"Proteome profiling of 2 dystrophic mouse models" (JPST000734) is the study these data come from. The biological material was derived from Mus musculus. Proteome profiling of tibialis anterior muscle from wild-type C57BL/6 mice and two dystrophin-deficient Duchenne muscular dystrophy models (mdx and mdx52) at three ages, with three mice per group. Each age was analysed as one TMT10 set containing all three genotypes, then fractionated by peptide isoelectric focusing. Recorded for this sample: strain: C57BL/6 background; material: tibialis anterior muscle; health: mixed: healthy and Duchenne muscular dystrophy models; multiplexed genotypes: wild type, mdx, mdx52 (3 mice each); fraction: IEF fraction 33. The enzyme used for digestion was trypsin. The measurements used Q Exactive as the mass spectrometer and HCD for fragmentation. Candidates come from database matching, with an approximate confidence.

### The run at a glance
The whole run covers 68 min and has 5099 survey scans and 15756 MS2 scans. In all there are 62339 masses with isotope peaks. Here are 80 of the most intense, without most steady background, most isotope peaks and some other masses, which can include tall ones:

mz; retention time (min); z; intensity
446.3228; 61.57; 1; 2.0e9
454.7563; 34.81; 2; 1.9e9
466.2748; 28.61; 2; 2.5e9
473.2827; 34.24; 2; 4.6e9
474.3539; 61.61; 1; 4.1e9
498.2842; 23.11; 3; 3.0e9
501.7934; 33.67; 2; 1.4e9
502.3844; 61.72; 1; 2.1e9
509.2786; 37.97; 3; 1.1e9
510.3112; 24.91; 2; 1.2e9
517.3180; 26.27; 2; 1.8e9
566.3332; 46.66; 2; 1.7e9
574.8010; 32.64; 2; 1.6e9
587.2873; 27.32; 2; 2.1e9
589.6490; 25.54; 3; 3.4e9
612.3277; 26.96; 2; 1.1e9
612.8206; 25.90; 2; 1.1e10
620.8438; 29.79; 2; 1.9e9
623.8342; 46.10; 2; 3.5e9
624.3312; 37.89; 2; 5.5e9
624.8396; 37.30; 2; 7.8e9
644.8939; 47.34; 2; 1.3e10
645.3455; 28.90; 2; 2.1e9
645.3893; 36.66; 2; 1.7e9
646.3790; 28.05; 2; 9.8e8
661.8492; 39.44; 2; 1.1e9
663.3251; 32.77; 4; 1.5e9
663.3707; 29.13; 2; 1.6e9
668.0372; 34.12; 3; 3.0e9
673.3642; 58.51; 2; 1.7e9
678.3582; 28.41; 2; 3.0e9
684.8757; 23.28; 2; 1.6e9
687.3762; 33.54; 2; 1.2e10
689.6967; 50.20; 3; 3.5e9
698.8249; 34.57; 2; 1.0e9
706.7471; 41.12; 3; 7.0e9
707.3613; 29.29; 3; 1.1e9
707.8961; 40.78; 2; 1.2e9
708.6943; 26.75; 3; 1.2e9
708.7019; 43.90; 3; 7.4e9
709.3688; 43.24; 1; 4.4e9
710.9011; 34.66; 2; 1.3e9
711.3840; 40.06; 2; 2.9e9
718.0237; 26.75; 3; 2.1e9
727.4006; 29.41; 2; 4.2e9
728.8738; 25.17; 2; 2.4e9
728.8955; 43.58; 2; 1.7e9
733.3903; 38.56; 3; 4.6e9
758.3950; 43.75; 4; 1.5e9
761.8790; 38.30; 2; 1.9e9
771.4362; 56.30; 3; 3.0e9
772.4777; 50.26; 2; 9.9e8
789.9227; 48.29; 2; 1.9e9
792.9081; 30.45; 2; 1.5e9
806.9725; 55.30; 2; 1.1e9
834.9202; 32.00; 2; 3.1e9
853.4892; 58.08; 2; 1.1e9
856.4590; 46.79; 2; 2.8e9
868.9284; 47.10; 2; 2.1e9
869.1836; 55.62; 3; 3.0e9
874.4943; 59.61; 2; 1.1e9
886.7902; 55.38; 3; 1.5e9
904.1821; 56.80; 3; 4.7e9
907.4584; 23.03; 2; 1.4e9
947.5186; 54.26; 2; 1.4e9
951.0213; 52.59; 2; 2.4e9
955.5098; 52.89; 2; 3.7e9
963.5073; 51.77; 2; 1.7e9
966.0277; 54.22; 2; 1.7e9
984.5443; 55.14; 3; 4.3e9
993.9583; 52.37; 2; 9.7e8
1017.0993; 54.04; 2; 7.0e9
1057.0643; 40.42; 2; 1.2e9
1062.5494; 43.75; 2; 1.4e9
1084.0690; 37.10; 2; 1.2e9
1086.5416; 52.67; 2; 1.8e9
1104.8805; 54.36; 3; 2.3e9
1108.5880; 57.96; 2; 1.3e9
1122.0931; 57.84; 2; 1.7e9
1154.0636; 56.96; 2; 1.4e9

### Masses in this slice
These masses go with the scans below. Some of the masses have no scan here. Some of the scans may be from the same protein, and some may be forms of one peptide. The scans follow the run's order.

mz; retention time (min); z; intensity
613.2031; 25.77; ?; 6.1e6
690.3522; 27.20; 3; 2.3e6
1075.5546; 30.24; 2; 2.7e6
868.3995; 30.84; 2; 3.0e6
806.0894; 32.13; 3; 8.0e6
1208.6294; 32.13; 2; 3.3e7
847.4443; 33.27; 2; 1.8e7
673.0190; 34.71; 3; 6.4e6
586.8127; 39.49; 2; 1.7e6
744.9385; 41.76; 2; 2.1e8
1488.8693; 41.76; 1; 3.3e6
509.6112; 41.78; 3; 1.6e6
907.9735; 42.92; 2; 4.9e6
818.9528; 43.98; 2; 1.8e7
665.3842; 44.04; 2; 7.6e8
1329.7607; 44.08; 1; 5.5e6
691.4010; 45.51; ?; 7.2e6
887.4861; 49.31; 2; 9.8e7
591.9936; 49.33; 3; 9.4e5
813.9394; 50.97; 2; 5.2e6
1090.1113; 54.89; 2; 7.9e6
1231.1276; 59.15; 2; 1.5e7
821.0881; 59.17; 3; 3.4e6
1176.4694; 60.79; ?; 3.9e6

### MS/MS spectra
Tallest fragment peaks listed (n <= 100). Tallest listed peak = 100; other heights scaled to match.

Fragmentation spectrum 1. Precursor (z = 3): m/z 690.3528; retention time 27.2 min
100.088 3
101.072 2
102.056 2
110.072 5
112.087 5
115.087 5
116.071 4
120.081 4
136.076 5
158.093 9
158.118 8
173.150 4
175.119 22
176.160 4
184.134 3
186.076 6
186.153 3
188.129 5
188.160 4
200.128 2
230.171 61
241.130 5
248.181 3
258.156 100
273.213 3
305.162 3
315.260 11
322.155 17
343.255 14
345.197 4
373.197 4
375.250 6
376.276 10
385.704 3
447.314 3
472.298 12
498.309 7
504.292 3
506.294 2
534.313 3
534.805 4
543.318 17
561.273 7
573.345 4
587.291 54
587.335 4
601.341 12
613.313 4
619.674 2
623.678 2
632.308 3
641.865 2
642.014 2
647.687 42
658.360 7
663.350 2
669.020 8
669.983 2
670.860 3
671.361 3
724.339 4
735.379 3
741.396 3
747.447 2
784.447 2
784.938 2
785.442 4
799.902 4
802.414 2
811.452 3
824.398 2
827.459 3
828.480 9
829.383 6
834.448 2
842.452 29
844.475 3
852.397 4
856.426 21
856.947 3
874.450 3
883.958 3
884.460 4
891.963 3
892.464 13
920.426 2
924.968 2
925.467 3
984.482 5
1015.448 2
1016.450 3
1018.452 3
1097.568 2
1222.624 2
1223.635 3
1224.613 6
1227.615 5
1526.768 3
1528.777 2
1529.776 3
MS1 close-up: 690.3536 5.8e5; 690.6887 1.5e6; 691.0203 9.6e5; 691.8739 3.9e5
Candidates, best first:
1) [+229.1629]-IEEGM[+15.9949]DQINK[+229.1629]DM[+15.9949]R, secure, 99%
Protein: Synaptosomal-associated protein 23 (Snap23, O09044)
Interpreted peaks:
ion	m/z
y2-CH4SO+	258.16
whole tag	230.17
y1+	175.12
b6-CH4SO+	856.43
y2+	322.16
b1+	343.26
b2+	472.30
b3+	601.34
a1+	315.26
y1-NH3+	158.09
precursor-CH4SO+++	669.02
b4+	658.36
immonium R-NH3	112.09
b7-CH4SO+	984.48
a3+	573.35
b5-CH4SO+	741.40
b11++	874.45
immonium E	102.06
b6+	920.43
immonium Q	101.07
b8-CH4SO+	1097.57

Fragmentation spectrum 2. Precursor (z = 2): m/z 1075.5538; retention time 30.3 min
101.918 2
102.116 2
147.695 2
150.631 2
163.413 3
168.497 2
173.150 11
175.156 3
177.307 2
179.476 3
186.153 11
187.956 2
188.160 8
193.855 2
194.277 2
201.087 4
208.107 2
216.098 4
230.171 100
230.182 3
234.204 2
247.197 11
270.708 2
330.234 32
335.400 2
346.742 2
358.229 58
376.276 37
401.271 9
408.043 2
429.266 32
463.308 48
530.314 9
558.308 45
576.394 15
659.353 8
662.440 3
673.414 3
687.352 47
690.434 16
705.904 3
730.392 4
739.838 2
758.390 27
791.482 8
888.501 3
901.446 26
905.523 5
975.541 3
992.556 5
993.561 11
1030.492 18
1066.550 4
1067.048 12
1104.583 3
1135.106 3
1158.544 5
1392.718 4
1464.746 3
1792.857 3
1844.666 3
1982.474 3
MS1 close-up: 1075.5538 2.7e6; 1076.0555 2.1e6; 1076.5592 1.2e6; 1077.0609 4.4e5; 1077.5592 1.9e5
Candidates, best first:
1) [+229.1629]-QAEEAE[+14.0157]EQSNTNLSK[+229.1629], probable, 90%
Protein: Myosin-2 (Myh2, G3UW82)
Interpreted peaks:
ion	m/z
whole tag	230.17
b1+	358.23
y2+	463.31
b4+	687.35
b3+	558.31
y1+	376.28
b2+	429.27
a1+	330.23
b5+	758.39
b6+	901.45
b7+	1030.49
y4+	690.43
y3+	576.39
precursor-NH3++	1067.05
a3+	530.31
a2+	401.27
y5+	791.48
a4+	659.35
b8+	1158.54
y7+	992.56
y6+	905.52
precursor-H2O++	1066.55
int. QS	216.10
int. AE	201.09
y10+	1392.72
a5+	730.39
y6-NH3+	888.50
y4-NH3+	673.41

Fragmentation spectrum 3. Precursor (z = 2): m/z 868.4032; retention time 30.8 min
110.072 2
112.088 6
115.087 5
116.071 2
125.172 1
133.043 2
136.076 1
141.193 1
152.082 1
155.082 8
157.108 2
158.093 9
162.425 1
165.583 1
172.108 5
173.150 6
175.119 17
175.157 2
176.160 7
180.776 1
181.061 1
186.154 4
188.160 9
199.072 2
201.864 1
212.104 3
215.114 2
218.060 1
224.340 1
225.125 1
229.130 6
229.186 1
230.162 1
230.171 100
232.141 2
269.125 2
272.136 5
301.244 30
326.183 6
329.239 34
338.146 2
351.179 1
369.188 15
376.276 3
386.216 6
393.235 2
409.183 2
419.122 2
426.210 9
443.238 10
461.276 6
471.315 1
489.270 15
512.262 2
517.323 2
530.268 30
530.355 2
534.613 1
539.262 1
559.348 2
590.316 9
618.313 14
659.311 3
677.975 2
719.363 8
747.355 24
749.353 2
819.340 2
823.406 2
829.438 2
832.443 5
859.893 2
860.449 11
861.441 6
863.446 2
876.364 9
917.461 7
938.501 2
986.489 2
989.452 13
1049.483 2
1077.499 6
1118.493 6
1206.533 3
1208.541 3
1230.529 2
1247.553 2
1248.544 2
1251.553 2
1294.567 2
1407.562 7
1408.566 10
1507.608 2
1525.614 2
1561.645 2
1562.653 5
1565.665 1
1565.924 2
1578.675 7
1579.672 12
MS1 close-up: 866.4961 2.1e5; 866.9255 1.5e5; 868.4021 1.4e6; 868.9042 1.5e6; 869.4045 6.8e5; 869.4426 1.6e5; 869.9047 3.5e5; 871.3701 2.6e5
Candidates, best first:
1) [+229.1629]-VC[+57.0215]EELGC[+57.0215]ESGPGGR, secure, 99%
Protein: ATP-dependent RNA helicase DHX29 (Dhx29, Q6PGC1)
Interpreted peaks:
ion	m/z
whole tag	230.17
b1+	329.24
a1+	301.24
y6+	530.27
b4+	747.36
y1+	175.12
y4-NH3+	369.19
b2+	489.27
b3+	618.31
y10+	989.45
y5+	443.24
y13+ 13C	1408.57
y1-NH3+	158.09
y5-NH3+	426.21
y9+	876.36
a3+	590.32
int. GP	155.08
a4+	719.36
y13+	1407.56
b6+	917.46
a2+	461.28
y11+	1118.49
immonium R-NH3	112.09
b7+	1077.50
y4+	386.22
y3-NH3+	272.14
b8+	1206.53
int. GPG	212.10
y7+	659.31
precursor-NH3++	859.89
immonium C(cam)	133.04
y6-H2O+	512.26
y8+	819.34
int. GPGG	269.13
y2+	232.14
y1-H2O+	157.11
y2-NH3+	215.11
int. C[+57.0215]EE	419.12
int. GC[+57.0215]	218.06

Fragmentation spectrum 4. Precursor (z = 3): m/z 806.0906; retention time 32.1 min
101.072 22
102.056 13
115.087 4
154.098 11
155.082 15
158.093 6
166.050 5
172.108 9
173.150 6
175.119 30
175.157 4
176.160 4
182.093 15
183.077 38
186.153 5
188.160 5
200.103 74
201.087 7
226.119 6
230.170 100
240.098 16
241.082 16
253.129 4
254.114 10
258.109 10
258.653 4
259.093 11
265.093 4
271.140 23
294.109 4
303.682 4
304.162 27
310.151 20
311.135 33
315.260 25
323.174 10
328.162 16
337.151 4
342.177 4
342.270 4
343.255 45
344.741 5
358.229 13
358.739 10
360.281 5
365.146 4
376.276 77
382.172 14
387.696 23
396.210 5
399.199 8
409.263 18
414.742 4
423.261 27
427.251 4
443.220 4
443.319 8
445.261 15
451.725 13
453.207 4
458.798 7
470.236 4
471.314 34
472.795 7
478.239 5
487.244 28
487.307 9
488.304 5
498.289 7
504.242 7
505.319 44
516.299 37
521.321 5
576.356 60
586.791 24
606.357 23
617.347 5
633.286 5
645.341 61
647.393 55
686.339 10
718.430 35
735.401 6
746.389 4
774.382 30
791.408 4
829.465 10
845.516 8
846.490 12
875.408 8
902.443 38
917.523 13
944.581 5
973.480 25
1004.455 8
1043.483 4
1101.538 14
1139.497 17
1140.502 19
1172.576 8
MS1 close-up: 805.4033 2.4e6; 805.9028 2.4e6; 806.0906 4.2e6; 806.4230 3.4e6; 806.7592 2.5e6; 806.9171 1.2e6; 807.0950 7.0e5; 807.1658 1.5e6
Candidates, best first:
1) [+229.1629]-QSAEEQAQAQAQAQAAAEK[+229.1629], secure, 99%
Protein: Plectin (Plec, Q9QXS1)
Interpreted peaks:
ion	m/z
whole tag	230.17
y1+	376.28
b4+	645.34
y3+	576.36
y4+	647.39
y2+	505.32
b6+	902.44
b3+	516.30
y5+	718.43
b5+	774.38
b7+	973.48
int. AQA	271.14
immonium Q	101.07
int. QAQ	328.16
b2+	445.26
b8+	1101.54
immonium E	102.06
b1+	358.23
y7+	917.52
y6+	846.49
y6-NH3+	829.47
y2-H2O+	487.31
int. QAQA	399.20
b9+	1172.58
b3-H2O+	498.29
a3+	488.30
a4+	617.35
b2-H2O+	427.25
int. AQAA	342.18
a5+	746.39
y6-H2O++	414.74

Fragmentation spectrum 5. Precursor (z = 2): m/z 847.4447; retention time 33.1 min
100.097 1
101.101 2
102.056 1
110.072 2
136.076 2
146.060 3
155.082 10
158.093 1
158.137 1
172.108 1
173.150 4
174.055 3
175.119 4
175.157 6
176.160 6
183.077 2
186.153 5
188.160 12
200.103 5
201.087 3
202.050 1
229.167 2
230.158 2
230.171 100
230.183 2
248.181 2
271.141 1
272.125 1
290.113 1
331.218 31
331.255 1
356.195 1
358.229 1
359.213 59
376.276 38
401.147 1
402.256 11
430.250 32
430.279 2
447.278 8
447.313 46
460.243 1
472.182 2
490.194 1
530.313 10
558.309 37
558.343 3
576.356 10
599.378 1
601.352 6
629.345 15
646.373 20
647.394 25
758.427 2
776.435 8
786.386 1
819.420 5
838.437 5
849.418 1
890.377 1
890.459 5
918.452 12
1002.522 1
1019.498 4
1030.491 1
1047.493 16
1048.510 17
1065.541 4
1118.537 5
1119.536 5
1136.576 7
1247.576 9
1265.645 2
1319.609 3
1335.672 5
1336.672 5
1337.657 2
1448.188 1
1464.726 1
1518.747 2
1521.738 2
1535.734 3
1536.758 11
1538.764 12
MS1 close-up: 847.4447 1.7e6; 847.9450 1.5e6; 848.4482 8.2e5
Candidates, best first:
1) [+229.1629]-EAQAW[+31.9898]AEAEAK[+229.1629], probable, 90%
Protein: LIM domain only 7 (Lmo7, A0AAQ4VMW3)
Interpreted peaks:
ion	m/z
whole tag	230.17
b1+	359.21
y2+	447.31
y1+	376.28
b3+	558.31
b2+	430.25
a1+	331.22
y4+	647.39
y7-NH3+	1048.51
b7+	1047.49
b4+	629.35
b6+	918.45
a2+	402.26
a3+	530.31
y3+	576.36
b9+	1247.58
y5+	776.44
y8+	1136.58
a4+	601.35
y10+ 13C	1336.67
y10+	1335.67
b8+ 13C	1119.54
a6+	890.46
precursor-H2O++	838.44
b8+	1118.54
int. AQ	200.10
a7+	1019.50
y7+	1065.54
int. AE	201.09
y3-H2O+	558.34
y5-H2O+	758.43
int. AE-H2O	183.08
int. AW[+31.9898]	290.11
int. AW[+31.9898]AE	490.19
int. AEA	272.13
immonium E	102.06
int. AQ-CO	172.11
int. AQA	271.14

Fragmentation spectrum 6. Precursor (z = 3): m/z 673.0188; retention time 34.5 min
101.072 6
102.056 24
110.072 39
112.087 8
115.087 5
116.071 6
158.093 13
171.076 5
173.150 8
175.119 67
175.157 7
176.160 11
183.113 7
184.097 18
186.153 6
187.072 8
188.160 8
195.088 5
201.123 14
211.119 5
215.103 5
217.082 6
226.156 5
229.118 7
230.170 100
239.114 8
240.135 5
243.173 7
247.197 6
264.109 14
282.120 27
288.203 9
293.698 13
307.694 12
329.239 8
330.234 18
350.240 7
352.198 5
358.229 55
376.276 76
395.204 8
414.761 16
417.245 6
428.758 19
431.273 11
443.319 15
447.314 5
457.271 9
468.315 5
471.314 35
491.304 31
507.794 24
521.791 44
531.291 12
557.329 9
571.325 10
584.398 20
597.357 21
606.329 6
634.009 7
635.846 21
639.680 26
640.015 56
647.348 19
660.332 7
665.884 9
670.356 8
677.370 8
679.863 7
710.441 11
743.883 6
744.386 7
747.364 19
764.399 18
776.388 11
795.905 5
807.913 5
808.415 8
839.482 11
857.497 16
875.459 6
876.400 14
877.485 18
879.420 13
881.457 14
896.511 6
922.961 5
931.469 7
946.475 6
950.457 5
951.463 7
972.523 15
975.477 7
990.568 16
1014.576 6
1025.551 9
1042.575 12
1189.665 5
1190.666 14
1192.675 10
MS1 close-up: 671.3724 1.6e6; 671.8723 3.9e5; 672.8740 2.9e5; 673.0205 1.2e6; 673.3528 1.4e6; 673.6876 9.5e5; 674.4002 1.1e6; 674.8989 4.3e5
Candidates, best first:
1) [+229.1629]-VRELEGEVESEQK[+100.0160]R, probable, 90%
Protein: Myosin-2 (Myh2, G3UW82)
Interpreted peaks:
ion	m/z
whole tag	230.17
y1+	175.12
b7++	521.79
immonium E	102.06
b3-NH3+	597.36
b9++	635.85
y5+	747.36
b5++	428.76
y6+	876.40
y1-NH3+	158.09
b7+	1042.58
b3++	307.69
y3+	531.29
b4-NH3+	710.44
b5-NH3+	839.48
b8++	571.33
b7-NH3+	1025.55
b6++	457.27
b1+	329.24
immonium R-NH3	112.09
b10-H2O++	670.36
b12++ 13C	808.42
b2++	243.17
b11++ 13C	744.39
y4+	660.33
y7+	975.48
immonium Q	101.07
b6-NH3+	896.51
b11++	743.88
a7+	1014.58
b2-NH3+	468.32
b12++	807.91

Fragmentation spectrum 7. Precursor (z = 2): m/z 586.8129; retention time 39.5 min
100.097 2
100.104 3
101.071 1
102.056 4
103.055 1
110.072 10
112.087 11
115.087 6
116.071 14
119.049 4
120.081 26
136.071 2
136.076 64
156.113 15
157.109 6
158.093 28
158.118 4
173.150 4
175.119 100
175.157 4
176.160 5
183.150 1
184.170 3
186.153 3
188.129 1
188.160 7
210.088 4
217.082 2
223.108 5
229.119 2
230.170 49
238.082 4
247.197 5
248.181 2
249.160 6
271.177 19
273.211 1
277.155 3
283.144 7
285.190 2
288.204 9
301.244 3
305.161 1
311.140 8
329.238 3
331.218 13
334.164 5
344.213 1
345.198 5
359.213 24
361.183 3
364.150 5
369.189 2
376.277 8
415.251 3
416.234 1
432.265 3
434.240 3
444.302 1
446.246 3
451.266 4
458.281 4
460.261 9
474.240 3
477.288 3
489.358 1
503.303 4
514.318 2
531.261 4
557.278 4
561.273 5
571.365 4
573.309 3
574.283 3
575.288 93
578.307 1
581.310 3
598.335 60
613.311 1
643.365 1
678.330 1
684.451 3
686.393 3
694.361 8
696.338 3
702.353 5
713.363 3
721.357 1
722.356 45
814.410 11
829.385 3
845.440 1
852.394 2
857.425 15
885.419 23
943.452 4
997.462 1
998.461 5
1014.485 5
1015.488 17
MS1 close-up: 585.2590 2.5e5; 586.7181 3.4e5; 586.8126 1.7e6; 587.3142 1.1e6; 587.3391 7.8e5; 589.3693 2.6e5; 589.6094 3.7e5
Candidates, best first:
1) [+229.1629]-ETDFYLR, secure, 99%
Protein: Activator of basal transcription 1 (Abt1, Q9QYL7)
Interpreted peaks:
ion	m/z
y1+	175.12
b3+	575.29
immonium Y	136.08
y4+	598.34
whole tag	230.17
b4+	722.36
y1-NH3+	158.09
immonium F	120.08
b1+	359.21
b5+	885.42
y2-NH3+	271.18
a5+	857.43
a1+	331.22
y6+	814.41
immonium R-NH3	112.09
y2+	288.20
b2+	460.26
int. FY	311.14
a4+	694.36
int. FY-CO	283.14
int. YL-CO	249.16
y1-H2O+	157.11
int. TDF	364.15
y3+	451.27
immonium E	102.06
b3-H2O+	557.28
y3-NH3+	434.24
y4-NH3+	581.31
a2+	432.27
y5-NH3+	696.34
int. YL	277.16
y5+	713.36
int. TD	217.08

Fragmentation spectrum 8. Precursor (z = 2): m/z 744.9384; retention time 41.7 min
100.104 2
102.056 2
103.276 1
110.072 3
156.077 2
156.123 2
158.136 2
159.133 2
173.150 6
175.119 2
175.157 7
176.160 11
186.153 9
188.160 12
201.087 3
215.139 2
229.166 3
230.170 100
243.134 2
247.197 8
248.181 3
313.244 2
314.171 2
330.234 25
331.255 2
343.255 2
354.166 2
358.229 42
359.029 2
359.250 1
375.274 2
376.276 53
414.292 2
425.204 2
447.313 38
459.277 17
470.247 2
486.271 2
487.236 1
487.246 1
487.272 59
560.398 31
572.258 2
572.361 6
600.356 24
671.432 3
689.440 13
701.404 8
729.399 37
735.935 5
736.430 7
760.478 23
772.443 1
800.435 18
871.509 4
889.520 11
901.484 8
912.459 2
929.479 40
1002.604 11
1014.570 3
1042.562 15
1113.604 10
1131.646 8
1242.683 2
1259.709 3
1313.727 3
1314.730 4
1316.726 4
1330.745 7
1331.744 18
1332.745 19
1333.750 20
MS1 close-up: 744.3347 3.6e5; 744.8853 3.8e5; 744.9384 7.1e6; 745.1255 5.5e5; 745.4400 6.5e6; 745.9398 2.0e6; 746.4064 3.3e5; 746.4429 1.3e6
Candidates, best first:
1) [+229.1629]-QELEAELAK[+229.1629], secure, 99%
Protein: Plectin (Plec, Q9QXS1)
Interpreted peaks:
ion	m/z
whole tag	230.17
b2+	487.27
y1+	376.28
b1+	358.23
b6+	929.48
y2+	447.31
b4+	729.40
y3+	560.40
a1+	330.23
b3+	600.36
y5+	760.48
b5+	800.44
a2+	459.28
b7+	1042.56
y4+	689.44
y6+	889.52
y7+	1002.60
b8+	1113.60
a6+	901.48
y8+	1131.65
a4+	701.40
precursor-NH3++	736.43
a3+	572.36
precursor-H2O++	735.94
y6-H2O+	871.51
int. EA	201.09
y4-H2O+	671.43
a7+	1014.57
int. EL	243.13
immonium E	102.06
int. EL-CO	215.14
int. LEA	314.17
b6-NH3+	912.46
b2-NH3+	470.25
y1-NH3+	359.25
a5+	772.44

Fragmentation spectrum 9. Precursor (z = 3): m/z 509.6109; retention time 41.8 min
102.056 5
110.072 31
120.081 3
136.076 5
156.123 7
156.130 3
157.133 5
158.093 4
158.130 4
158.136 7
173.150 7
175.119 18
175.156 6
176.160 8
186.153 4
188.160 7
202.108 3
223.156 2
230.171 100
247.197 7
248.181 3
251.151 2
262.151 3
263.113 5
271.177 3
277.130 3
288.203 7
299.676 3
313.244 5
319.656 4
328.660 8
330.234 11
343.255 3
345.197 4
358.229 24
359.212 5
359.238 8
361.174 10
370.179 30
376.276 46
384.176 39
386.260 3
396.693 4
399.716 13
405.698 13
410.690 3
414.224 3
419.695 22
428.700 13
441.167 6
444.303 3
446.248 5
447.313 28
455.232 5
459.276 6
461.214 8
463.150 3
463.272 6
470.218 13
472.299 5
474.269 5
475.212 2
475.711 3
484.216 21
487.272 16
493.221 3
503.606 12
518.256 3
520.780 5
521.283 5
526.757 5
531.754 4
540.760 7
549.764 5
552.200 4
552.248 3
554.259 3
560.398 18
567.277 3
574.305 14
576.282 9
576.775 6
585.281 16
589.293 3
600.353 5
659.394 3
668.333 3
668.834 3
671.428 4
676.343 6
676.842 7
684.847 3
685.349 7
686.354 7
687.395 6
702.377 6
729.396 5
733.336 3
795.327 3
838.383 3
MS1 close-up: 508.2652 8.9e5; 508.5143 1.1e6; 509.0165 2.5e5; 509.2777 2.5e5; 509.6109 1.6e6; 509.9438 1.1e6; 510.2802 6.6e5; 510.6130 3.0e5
Candidates, best first: unidentified

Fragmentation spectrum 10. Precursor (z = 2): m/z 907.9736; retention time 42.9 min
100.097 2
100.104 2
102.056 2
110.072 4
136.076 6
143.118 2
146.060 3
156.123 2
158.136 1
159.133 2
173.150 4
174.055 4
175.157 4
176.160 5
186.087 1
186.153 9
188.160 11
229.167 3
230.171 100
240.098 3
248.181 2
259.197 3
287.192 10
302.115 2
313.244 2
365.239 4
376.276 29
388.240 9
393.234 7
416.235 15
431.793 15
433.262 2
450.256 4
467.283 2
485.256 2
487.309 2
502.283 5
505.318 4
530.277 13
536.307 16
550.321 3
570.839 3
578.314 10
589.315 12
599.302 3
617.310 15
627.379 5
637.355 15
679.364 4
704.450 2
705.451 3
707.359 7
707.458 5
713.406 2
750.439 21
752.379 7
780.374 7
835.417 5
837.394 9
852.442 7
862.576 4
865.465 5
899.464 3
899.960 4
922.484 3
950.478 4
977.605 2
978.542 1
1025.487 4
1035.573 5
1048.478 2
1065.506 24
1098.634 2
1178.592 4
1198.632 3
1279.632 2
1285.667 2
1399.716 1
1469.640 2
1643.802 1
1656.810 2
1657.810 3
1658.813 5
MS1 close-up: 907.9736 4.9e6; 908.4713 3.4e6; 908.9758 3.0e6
Candidates, best first:
1) [+229.1629]-GENSYGLDITC[+57.0215]K[+229.1629], secure, 99%
Protein: Myotubularin (Mtm1, Q9Z2C5)
Interpreted peaks:
ion	m/z
whole tag	230.17
y1+	376.28
b8+	1065.51
y4+	750.44
y2+	536.31
y3+	637.36
b2+	416.24
b4+	617.31
b3+	530.28
a4+	589.32
b1+	287.19
b6+	837.39
a2+	388.24
a5+	752.38
b5+	780.37
immonium Y	136.08
y5+	865.47
y7+	1035.57
a3+	502.28
precursor-NH3++ 13C	899.96
b7+	950.48
b9+	1178.59
b4-H2O+	599.30
a7+	922.48
precursor-NH3++	899.46
a1+	259.20
y8+	1198.63
immonium E	102.06
b10+	1279.63
b8-NH3+	1048.48
y9+	1285.67
y10+	1399.72
y6+	978.54

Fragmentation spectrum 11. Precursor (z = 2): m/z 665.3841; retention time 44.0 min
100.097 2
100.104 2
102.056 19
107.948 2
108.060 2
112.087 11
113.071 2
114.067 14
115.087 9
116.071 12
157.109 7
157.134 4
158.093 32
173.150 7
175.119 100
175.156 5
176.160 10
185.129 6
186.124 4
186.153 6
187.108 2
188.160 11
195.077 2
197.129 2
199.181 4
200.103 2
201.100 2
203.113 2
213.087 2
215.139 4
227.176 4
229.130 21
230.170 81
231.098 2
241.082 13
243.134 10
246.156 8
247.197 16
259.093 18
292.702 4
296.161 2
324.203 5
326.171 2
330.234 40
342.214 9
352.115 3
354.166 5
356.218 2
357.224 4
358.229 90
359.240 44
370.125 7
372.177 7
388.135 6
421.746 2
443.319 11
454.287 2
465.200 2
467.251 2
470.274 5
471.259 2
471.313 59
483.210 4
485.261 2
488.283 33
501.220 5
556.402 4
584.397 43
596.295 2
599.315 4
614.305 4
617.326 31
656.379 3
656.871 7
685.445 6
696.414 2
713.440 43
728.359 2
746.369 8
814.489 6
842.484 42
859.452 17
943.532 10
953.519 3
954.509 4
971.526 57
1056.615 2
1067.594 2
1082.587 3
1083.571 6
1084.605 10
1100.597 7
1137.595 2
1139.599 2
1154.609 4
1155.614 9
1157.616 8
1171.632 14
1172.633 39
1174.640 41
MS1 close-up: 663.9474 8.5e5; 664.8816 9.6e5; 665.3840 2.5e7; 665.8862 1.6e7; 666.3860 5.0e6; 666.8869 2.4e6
Candidates, best first:
1) [+229.1629]-QLLEEELAR, secure, 99%
Protein: Plectin (Plec, Q9QXS1)
Interpreted peaks:
ion	m/z
y1+	175.12
b1+	358.23
whole tag	230.17
b2+	471.31
b6+	971.53
y3+	359.24
b3+	584.40
b4+	713.44
b5+	842.48
a1+	330.23
y4+	488.28
y1-NH3+	158.09
y5+	617.33
y2-NH3+	229.13
immonium E	102.06
int. EE	259.09
y7+	859.45
int. EE-H2O	241.08
immonium R-NH3	112.09
a2+	443.32
a6+	943.53
b7+	1084.61
int. LE	243.13
y3-NH3+	342.21
y6+	746.37
y2+	246.16
int. LEE	372.18
y1-H2O+	157.11
precursor-NH3++	656.87
int. EEE-H2O	370.13
a5+	814.49
int. LA	185.13
int. EEE	388.14
a4+	685.45
int. LEEE	501.22
y4-H2O+	470.27
int. LEE-H2O	354.17
int. LL	227.18
a3+	556.40
int. LA-CO	157.13
int. LL-CO	199.18
y5-H2O+	599.32
int. LE-CO	215.14
b6-H2O+	953.52
precursor-H2O++	656.38
int. LLE	356.22
a7+	1056.62
y6-H2O+	728.36
int. LLEE	485.26
b4-NH3+	696.41
int. EE-CO	231.10
b2-NH3+	454.29
y4-NH3+	471.26

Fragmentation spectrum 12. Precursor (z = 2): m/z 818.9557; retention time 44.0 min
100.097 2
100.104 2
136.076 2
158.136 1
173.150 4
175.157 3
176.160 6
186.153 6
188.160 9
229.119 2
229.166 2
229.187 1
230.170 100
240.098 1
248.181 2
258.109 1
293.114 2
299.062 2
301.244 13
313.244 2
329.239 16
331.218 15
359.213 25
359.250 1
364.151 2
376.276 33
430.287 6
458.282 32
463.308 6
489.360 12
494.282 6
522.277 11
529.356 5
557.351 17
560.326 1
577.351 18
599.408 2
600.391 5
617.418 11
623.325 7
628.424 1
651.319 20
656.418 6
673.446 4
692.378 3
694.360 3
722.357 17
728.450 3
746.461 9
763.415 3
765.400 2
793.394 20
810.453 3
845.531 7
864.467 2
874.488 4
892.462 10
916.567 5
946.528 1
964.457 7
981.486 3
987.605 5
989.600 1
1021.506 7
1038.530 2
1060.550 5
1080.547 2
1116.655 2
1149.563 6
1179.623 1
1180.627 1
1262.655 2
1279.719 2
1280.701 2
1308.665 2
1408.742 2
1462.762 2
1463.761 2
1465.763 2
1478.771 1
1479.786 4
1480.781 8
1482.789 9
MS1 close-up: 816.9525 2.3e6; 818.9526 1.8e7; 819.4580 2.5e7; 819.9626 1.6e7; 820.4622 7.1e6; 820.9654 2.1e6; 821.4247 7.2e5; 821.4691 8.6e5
Candidates, best first:
1) [+229.1629]-VEVVW[+31.9898]ADNSK[+229.1629], probable, 90%
Protein: (E3-independent) E2 ubiquitin-conjugating enzyme UBE2O (Ube2o, Q6ZPJ3)
Interpreted peaks:
ion	m/z
whole tag	230.17
y1+	376.28
b2+	458.28
y3+	577.35
b3+	557.35
b1+	329.24
a1+	301.24
y6-NH3+	964.46
y2+	463.31
a2+	430.29
b4+	656.42
b7+	1060.55
a3+	529.36
b5+	874.49
y4+	692.38
y6+	981.49
y5+	763.42
y7+	1080.55
y9+	1308.67
y8+ 13C	1180.63
a4+	628.42
y3-NH3+	560.33
y8+	1179.62
y1-NH3+	359.25

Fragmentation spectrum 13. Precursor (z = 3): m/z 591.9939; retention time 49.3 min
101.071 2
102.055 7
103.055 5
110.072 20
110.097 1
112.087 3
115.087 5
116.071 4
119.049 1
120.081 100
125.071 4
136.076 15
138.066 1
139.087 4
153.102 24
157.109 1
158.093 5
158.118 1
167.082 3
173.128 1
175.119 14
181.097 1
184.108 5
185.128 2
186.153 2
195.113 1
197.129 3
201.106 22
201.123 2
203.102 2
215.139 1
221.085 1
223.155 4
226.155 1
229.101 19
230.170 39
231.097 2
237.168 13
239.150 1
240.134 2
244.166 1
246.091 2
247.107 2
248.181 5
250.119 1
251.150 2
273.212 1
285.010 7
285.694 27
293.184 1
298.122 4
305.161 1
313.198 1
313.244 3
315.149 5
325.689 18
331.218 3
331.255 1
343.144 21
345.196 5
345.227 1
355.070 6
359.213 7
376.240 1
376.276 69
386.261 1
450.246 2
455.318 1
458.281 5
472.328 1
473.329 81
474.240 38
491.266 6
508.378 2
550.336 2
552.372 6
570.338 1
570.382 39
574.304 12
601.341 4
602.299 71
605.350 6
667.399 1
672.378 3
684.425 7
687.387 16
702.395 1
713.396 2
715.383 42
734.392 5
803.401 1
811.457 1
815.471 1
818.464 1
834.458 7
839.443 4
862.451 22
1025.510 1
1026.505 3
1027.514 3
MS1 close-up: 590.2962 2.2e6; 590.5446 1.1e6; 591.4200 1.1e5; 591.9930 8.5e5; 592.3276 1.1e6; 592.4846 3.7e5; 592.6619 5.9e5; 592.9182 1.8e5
Candidates, best first:
1) [+229.1629]-EDQIFPMNPPK[+229.1629], secure, 99%
Protein: Myosin-2 (Myh2, G3UW82)
Interpreted peaks:
ion	m/z
immonium F	120.08
y2+	473.33
b3+	602.30
y1+	376.28
b4+	715.38
whole tag	230.17
y3+	570.38
b2+	474.24
y3++	285.69
int. PM-CO	201.11
b5+	862.45
int. PMN	343.14
int. PM	229.10
a4+	687.39
y2++	237.17
a3+	574.30
immonium E	102.06
a5+	834.46
b1+	359.21
y4+	684.43
y3-H2O+	552.37
a1+	331.22
immonium Q	101.07
int. MN	246.09
int. PP	195.11
y4-NH3+	667.40
y2-H2O+	455.32
y5+	815.47

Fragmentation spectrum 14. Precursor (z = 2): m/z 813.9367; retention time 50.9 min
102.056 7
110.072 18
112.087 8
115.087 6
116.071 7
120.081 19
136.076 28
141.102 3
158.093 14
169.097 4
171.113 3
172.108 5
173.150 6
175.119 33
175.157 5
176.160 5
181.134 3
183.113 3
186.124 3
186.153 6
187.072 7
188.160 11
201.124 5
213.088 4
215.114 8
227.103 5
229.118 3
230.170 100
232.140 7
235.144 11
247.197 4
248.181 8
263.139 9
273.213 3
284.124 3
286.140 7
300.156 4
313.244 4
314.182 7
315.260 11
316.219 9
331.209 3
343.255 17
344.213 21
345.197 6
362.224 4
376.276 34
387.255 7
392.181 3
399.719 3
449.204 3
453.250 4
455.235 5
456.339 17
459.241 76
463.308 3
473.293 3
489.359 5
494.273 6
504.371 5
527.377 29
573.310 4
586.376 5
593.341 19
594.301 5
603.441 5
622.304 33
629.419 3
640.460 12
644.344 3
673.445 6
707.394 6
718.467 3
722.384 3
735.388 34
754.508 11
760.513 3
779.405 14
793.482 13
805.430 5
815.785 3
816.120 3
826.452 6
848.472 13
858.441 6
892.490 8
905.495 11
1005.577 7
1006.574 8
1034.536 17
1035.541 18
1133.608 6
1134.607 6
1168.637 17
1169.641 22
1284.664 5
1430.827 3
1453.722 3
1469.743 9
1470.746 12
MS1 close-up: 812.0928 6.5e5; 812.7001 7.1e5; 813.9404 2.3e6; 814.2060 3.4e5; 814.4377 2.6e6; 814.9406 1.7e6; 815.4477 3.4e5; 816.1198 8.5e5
Candidates, best first:
1) [+229.1629]-NDYLIGEVYVGR, secure, 99%
Protein: E3 ubiquitin-protein ligase listerin (Ltn1, Q6A009)
Interpreted peaks:
ion	m/z
whole tag	230.17
b2+	459.24
b4+	735.39
b3+	622.30
y1+	175.12
immonium Y	136.08
y10+ 13C	1169.64
b1+	344.21
y5+	593.34
b7+ 13C	1035.54
y10+	1168.64
b7+	1034.54
y1-NH3+	158.09
y7+	779.41
b5+	848.47
b6+	905.50
a1+	316.22
y8+	892.49
immonium R-NH3	112.09
y2-NH3+	215.11
y9+ 13C	1006.57
y2+	232.14
immonium E	102.06
y9+	1005.58
int. GEV	286.14
y3-NH3+	314.18
y4+	494.27
b8+ 13C	1134.61
a4+	707.39
b8+	1133.61
precursor-NH3++	805.43
int. IGE	300.16
int. DYL	392.18
int. GEVY	449.20
y3+	331.21
y6+	722.38

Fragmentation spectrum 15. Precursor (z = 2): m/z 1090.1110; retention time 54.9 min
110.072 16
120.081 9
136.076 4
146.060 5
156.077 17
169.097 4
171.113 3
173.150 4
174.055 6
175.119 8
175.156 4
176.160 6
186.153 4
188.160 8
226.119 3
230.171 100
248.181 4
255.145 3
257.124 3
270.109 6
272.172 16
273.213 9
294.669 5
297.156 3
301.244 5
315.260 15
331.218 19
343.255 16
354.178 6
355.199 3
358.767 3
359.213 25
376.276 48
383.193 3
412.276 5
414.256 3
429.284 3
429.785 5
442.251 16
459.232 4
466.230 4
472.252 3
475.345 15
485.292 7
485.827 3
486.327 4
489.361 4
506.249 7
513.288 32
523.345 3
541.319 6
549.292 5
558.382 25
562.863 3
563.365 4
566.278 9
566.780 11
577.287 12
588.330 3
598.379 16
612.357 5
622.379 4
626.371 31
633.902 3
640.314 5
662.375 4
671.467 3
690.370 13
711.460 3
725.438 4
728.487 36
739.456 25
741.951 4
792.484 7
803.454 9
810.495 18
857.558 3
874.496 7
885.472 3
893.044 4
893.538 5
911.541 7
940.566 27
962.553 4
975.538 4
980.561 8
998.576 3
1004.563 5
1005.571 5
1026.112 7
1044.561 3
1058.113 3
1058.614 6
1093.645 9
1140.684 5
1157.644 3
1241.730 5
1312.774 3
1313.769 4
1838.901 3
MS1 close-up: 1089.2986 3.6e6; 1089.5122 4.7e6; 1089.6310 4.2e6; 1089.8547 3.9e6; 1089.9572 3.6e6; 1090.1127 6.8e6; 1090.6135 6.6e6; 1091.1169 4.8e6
Candidates, best first:
1) [+229.1629]-EM[+15.9949]ALLATSLPDGIM[+15.9949]VK[+229.1629], secure, 99%
Protein: (E3-independent) E2 ubiquitin-conjugating enzyme UBE2O (Ube2o, Q6ZPJ3)
Interpreted peaks:
ion	m/z
whole tag	230.17
y1+	376.28
y5-CH4SO+	728.49
b3-CH4SO+	513.29
b4-CH4SO+	626.37
y7-CH4SO+	940.57
b5-CH4SO+	739.46
y3-CH4SO+	558.38
b1+	359.21
a1+	331.22
b6-CH4SO+	810.50
b2-CH4SO+	442.25
y2+	475.35
b4+	690.37
b3+	577.29
b5+	803.45
b7-CH4SO+	911.54
b2+	506.25
y5+	792.48
b6+	874.50
precursor-CH4SO++ 13C	1058.61
int. PDG	270.11
y9-CH4SO+	1140.68
y7+ 13C	1005.57
a3+	549.29
y7+	1004.56
y10-CH4SO+	1241.73
a4+	662.38
b7+	975.54
y11-CH4SO+ 13C	1313.77
y3+	622.38
b8-CH4SO+	998.58
b8-H2O+	1044.56
int. LPDG	383.19
precursor-CH4SO++	1058.11
y4-CH4SO+	671.47
b9-H2O+	1157.64
y11-CH4SO+	1312.77

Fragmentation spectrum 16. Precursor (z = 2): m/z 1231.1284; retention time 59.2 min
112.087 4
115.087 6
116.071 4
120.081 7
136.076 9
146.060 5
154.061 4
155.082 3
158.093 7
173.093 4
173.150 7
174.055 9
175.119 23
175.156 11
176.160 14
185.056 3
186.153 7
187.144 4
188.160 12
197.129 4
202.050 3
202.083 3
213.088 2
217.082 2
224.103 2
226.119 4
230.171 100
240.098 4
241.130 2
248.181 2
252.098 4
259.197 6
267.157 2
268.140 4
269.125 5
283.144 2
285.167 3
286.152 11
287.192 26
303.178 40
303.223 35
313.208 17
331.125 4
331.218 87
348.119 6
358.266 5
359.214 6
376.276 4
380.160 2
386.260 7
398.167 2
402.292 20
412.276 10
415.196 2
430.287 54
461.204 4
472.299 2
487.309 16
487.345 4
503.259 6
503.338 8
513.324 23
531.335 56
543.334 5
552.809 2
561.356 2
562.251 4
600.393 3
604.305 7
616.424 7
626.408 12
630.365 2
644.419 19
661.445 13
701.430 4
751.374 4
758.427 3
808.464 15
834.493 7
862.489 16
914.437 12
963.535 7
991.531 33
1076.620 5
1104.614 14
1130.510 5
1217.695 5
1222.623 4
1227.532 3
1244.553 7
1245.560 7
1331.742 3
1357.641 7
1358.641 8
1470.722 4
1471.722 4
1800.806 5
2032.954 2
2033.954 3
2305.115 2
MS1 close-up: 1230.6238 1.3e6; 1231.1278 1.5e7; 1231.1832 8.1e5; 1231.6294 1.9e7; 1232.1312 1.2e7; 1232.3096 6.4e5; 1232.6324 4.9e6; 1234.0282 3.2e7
Candidates, best first:
1) [+229.1629]-TVTIW[+31.9898]EIINSEYFTAEQR, probable, 90%
Protein: Plectin (Plec, Q9QXS1)
Interpreted peaks:
ion	m/z
whole tag	230.17
b1+	331.22
b3+	531.34
b2+	430.29
y2+	303.18
a1+	303.22
b6+	991.53
b3-H2O+	513.32
y1+	175.12
a2+	402.29
b4+	644.42
b5+	862.49
b7+	1104.61
b4-H2O+	626.41
y7+	914.44
y2-NH3+	286.15
b2-H2O+	412.28
immonium Y	136.08
a3+	503.34
y11+ 13C	1358.64
a4+	616.42
immonium F	120.08
y5+	604.31
a6+	963.54
a5+	834.49
y1-NH3+	158.09
y10+ 13C	1245.56
y10+	1244.55
y11+	1357.64
int. W[+31.9898]E	348.12
y4+	503.26
y14-NH3+	1800.81
b8+	1217.70
y9+	1130.51
a7+	1076.62
int. IW[+31.9898]E	461.20
immonium R-NH3	112.09
y6+	751.37
y12+ 13C	1471.72
precursor-NH3++	1222.62
int. TA	173.09
y12+	1470.72
int. NSE	331.13
int. TIW[+31.9898]E	562.25
y2-H2O+	285.17
int. NS	202.08
int. TA-H2O	155.08
y10-NH3+	1227.53
b9+	1331.74
y3-NH3+	415.20
int. SE	217.08

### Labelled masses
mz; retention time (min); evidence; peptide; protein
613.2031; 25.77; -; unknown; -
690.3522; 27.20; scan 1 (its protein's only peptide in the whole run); [+229.1629]-IEEGM[+15.9949]DQINK[+229.1629]DM[+15.9949]R; Snap23 (rests on one peptide)
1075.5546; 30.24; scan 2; [+229.1629]-QAEEAE[+14.0157]EQSNTNLSK[+229.1629]; Myh2
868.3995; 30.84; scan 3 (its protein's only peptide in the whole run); [+229.1629]-VC[+57.0215]EELGC[+57.0215]ESGPGGR; Dhx29 (rests on one peptide)
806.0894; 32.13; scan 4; [+229.1629]-QSAEEQAQAQAQAQAAAEK[+229.1629]; Plec
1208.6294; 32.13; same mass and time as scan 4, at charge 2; [+229.1629]-QSAEEQAQAQAQAQAAAEK[+229.1629]; Plec
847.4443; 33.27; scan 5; [+229.1629]-EAQAW[+31.9898]AEAEAK[+229.1629]; Lmo7
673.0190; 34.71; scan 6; [+229.1629]-VRELEGEVESEQK[+100.0160]R; Myh2
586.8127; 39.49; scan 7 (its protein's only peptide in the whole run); [+229.1629]-ETDFYLR; Abt1 (rests on one peptide)
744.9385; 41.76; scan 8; [+229.1629]-QELEAELAK[+229.1629]; Plec
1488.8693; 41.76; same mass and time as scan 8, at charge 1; [+229.1629]-QELEAELAK[+229.1629]; Plec
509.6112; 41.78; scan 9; unknown; -
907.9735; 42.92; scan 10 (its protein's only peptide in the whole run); [+229.1629]-GENSYGLDITC[+57.0215]K[+229.1629]; Mtm1 (rests on one peptide)
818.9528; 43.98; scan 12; [+229.1629]-VEVVW[+31.9898]ADNSK[+229.1629]; Ube2o
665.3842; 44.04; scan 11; [+229.1629]-QLLEEELAR; Plec
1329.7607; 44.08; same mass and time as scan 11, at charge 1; [+229.1629]-QLLEEELAR; Plec
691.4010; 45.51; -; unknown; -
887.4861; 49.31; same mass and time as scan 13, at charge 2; [+229.1629]-EDQIFPMNPPK[+229.1629]; Myh2
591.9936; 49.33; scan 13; [+229.1629]-EDQIFPMNPPK[+229.1629]; Myh2
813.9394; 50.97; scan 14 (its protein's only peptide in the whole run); [+229.1629]-NDYLIGEVYVGR; Ltn1 (rests on one peptide)
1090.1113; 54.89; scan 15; [+229.1629]-EM[+15.9949]ALLATSLPDGIM[+15.9949]VK[+229.1629]; Ube2o
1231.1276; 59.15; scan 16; [+229.1629]-TVTIW[+31.9898]EIINSEYFTAEQR; Plec
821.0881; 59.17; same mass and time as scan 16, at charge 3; [+229.1629]-TVTIW[+31.9898]EIINSEYFTAEQR; Plec
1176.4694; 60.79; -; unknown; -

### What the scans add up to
- Scans 2, 6 and 13: 3 peptides of Myosin-2 (Myh2, G3UW82). These scans cover residues 74-84, 1826-1839 and 1888-1902 of its 1942 residues.
- Scans 4, 8, 11 and 16: 4 peptides of Plectin (Plec, Q9QXS1). These scans cover residues 1875-1883, 1896-1904, 2264-2282 and 3065-3082 of its 4691 residues.
- Scans 12 and 15: 2 peptides of (E3-independent) E2 ubiquitin-conjugating enzyme UBE2O (Ube2o, Q6ZPJ3). These scans cover residues 685-694 and 958-973 of its 1288 residues.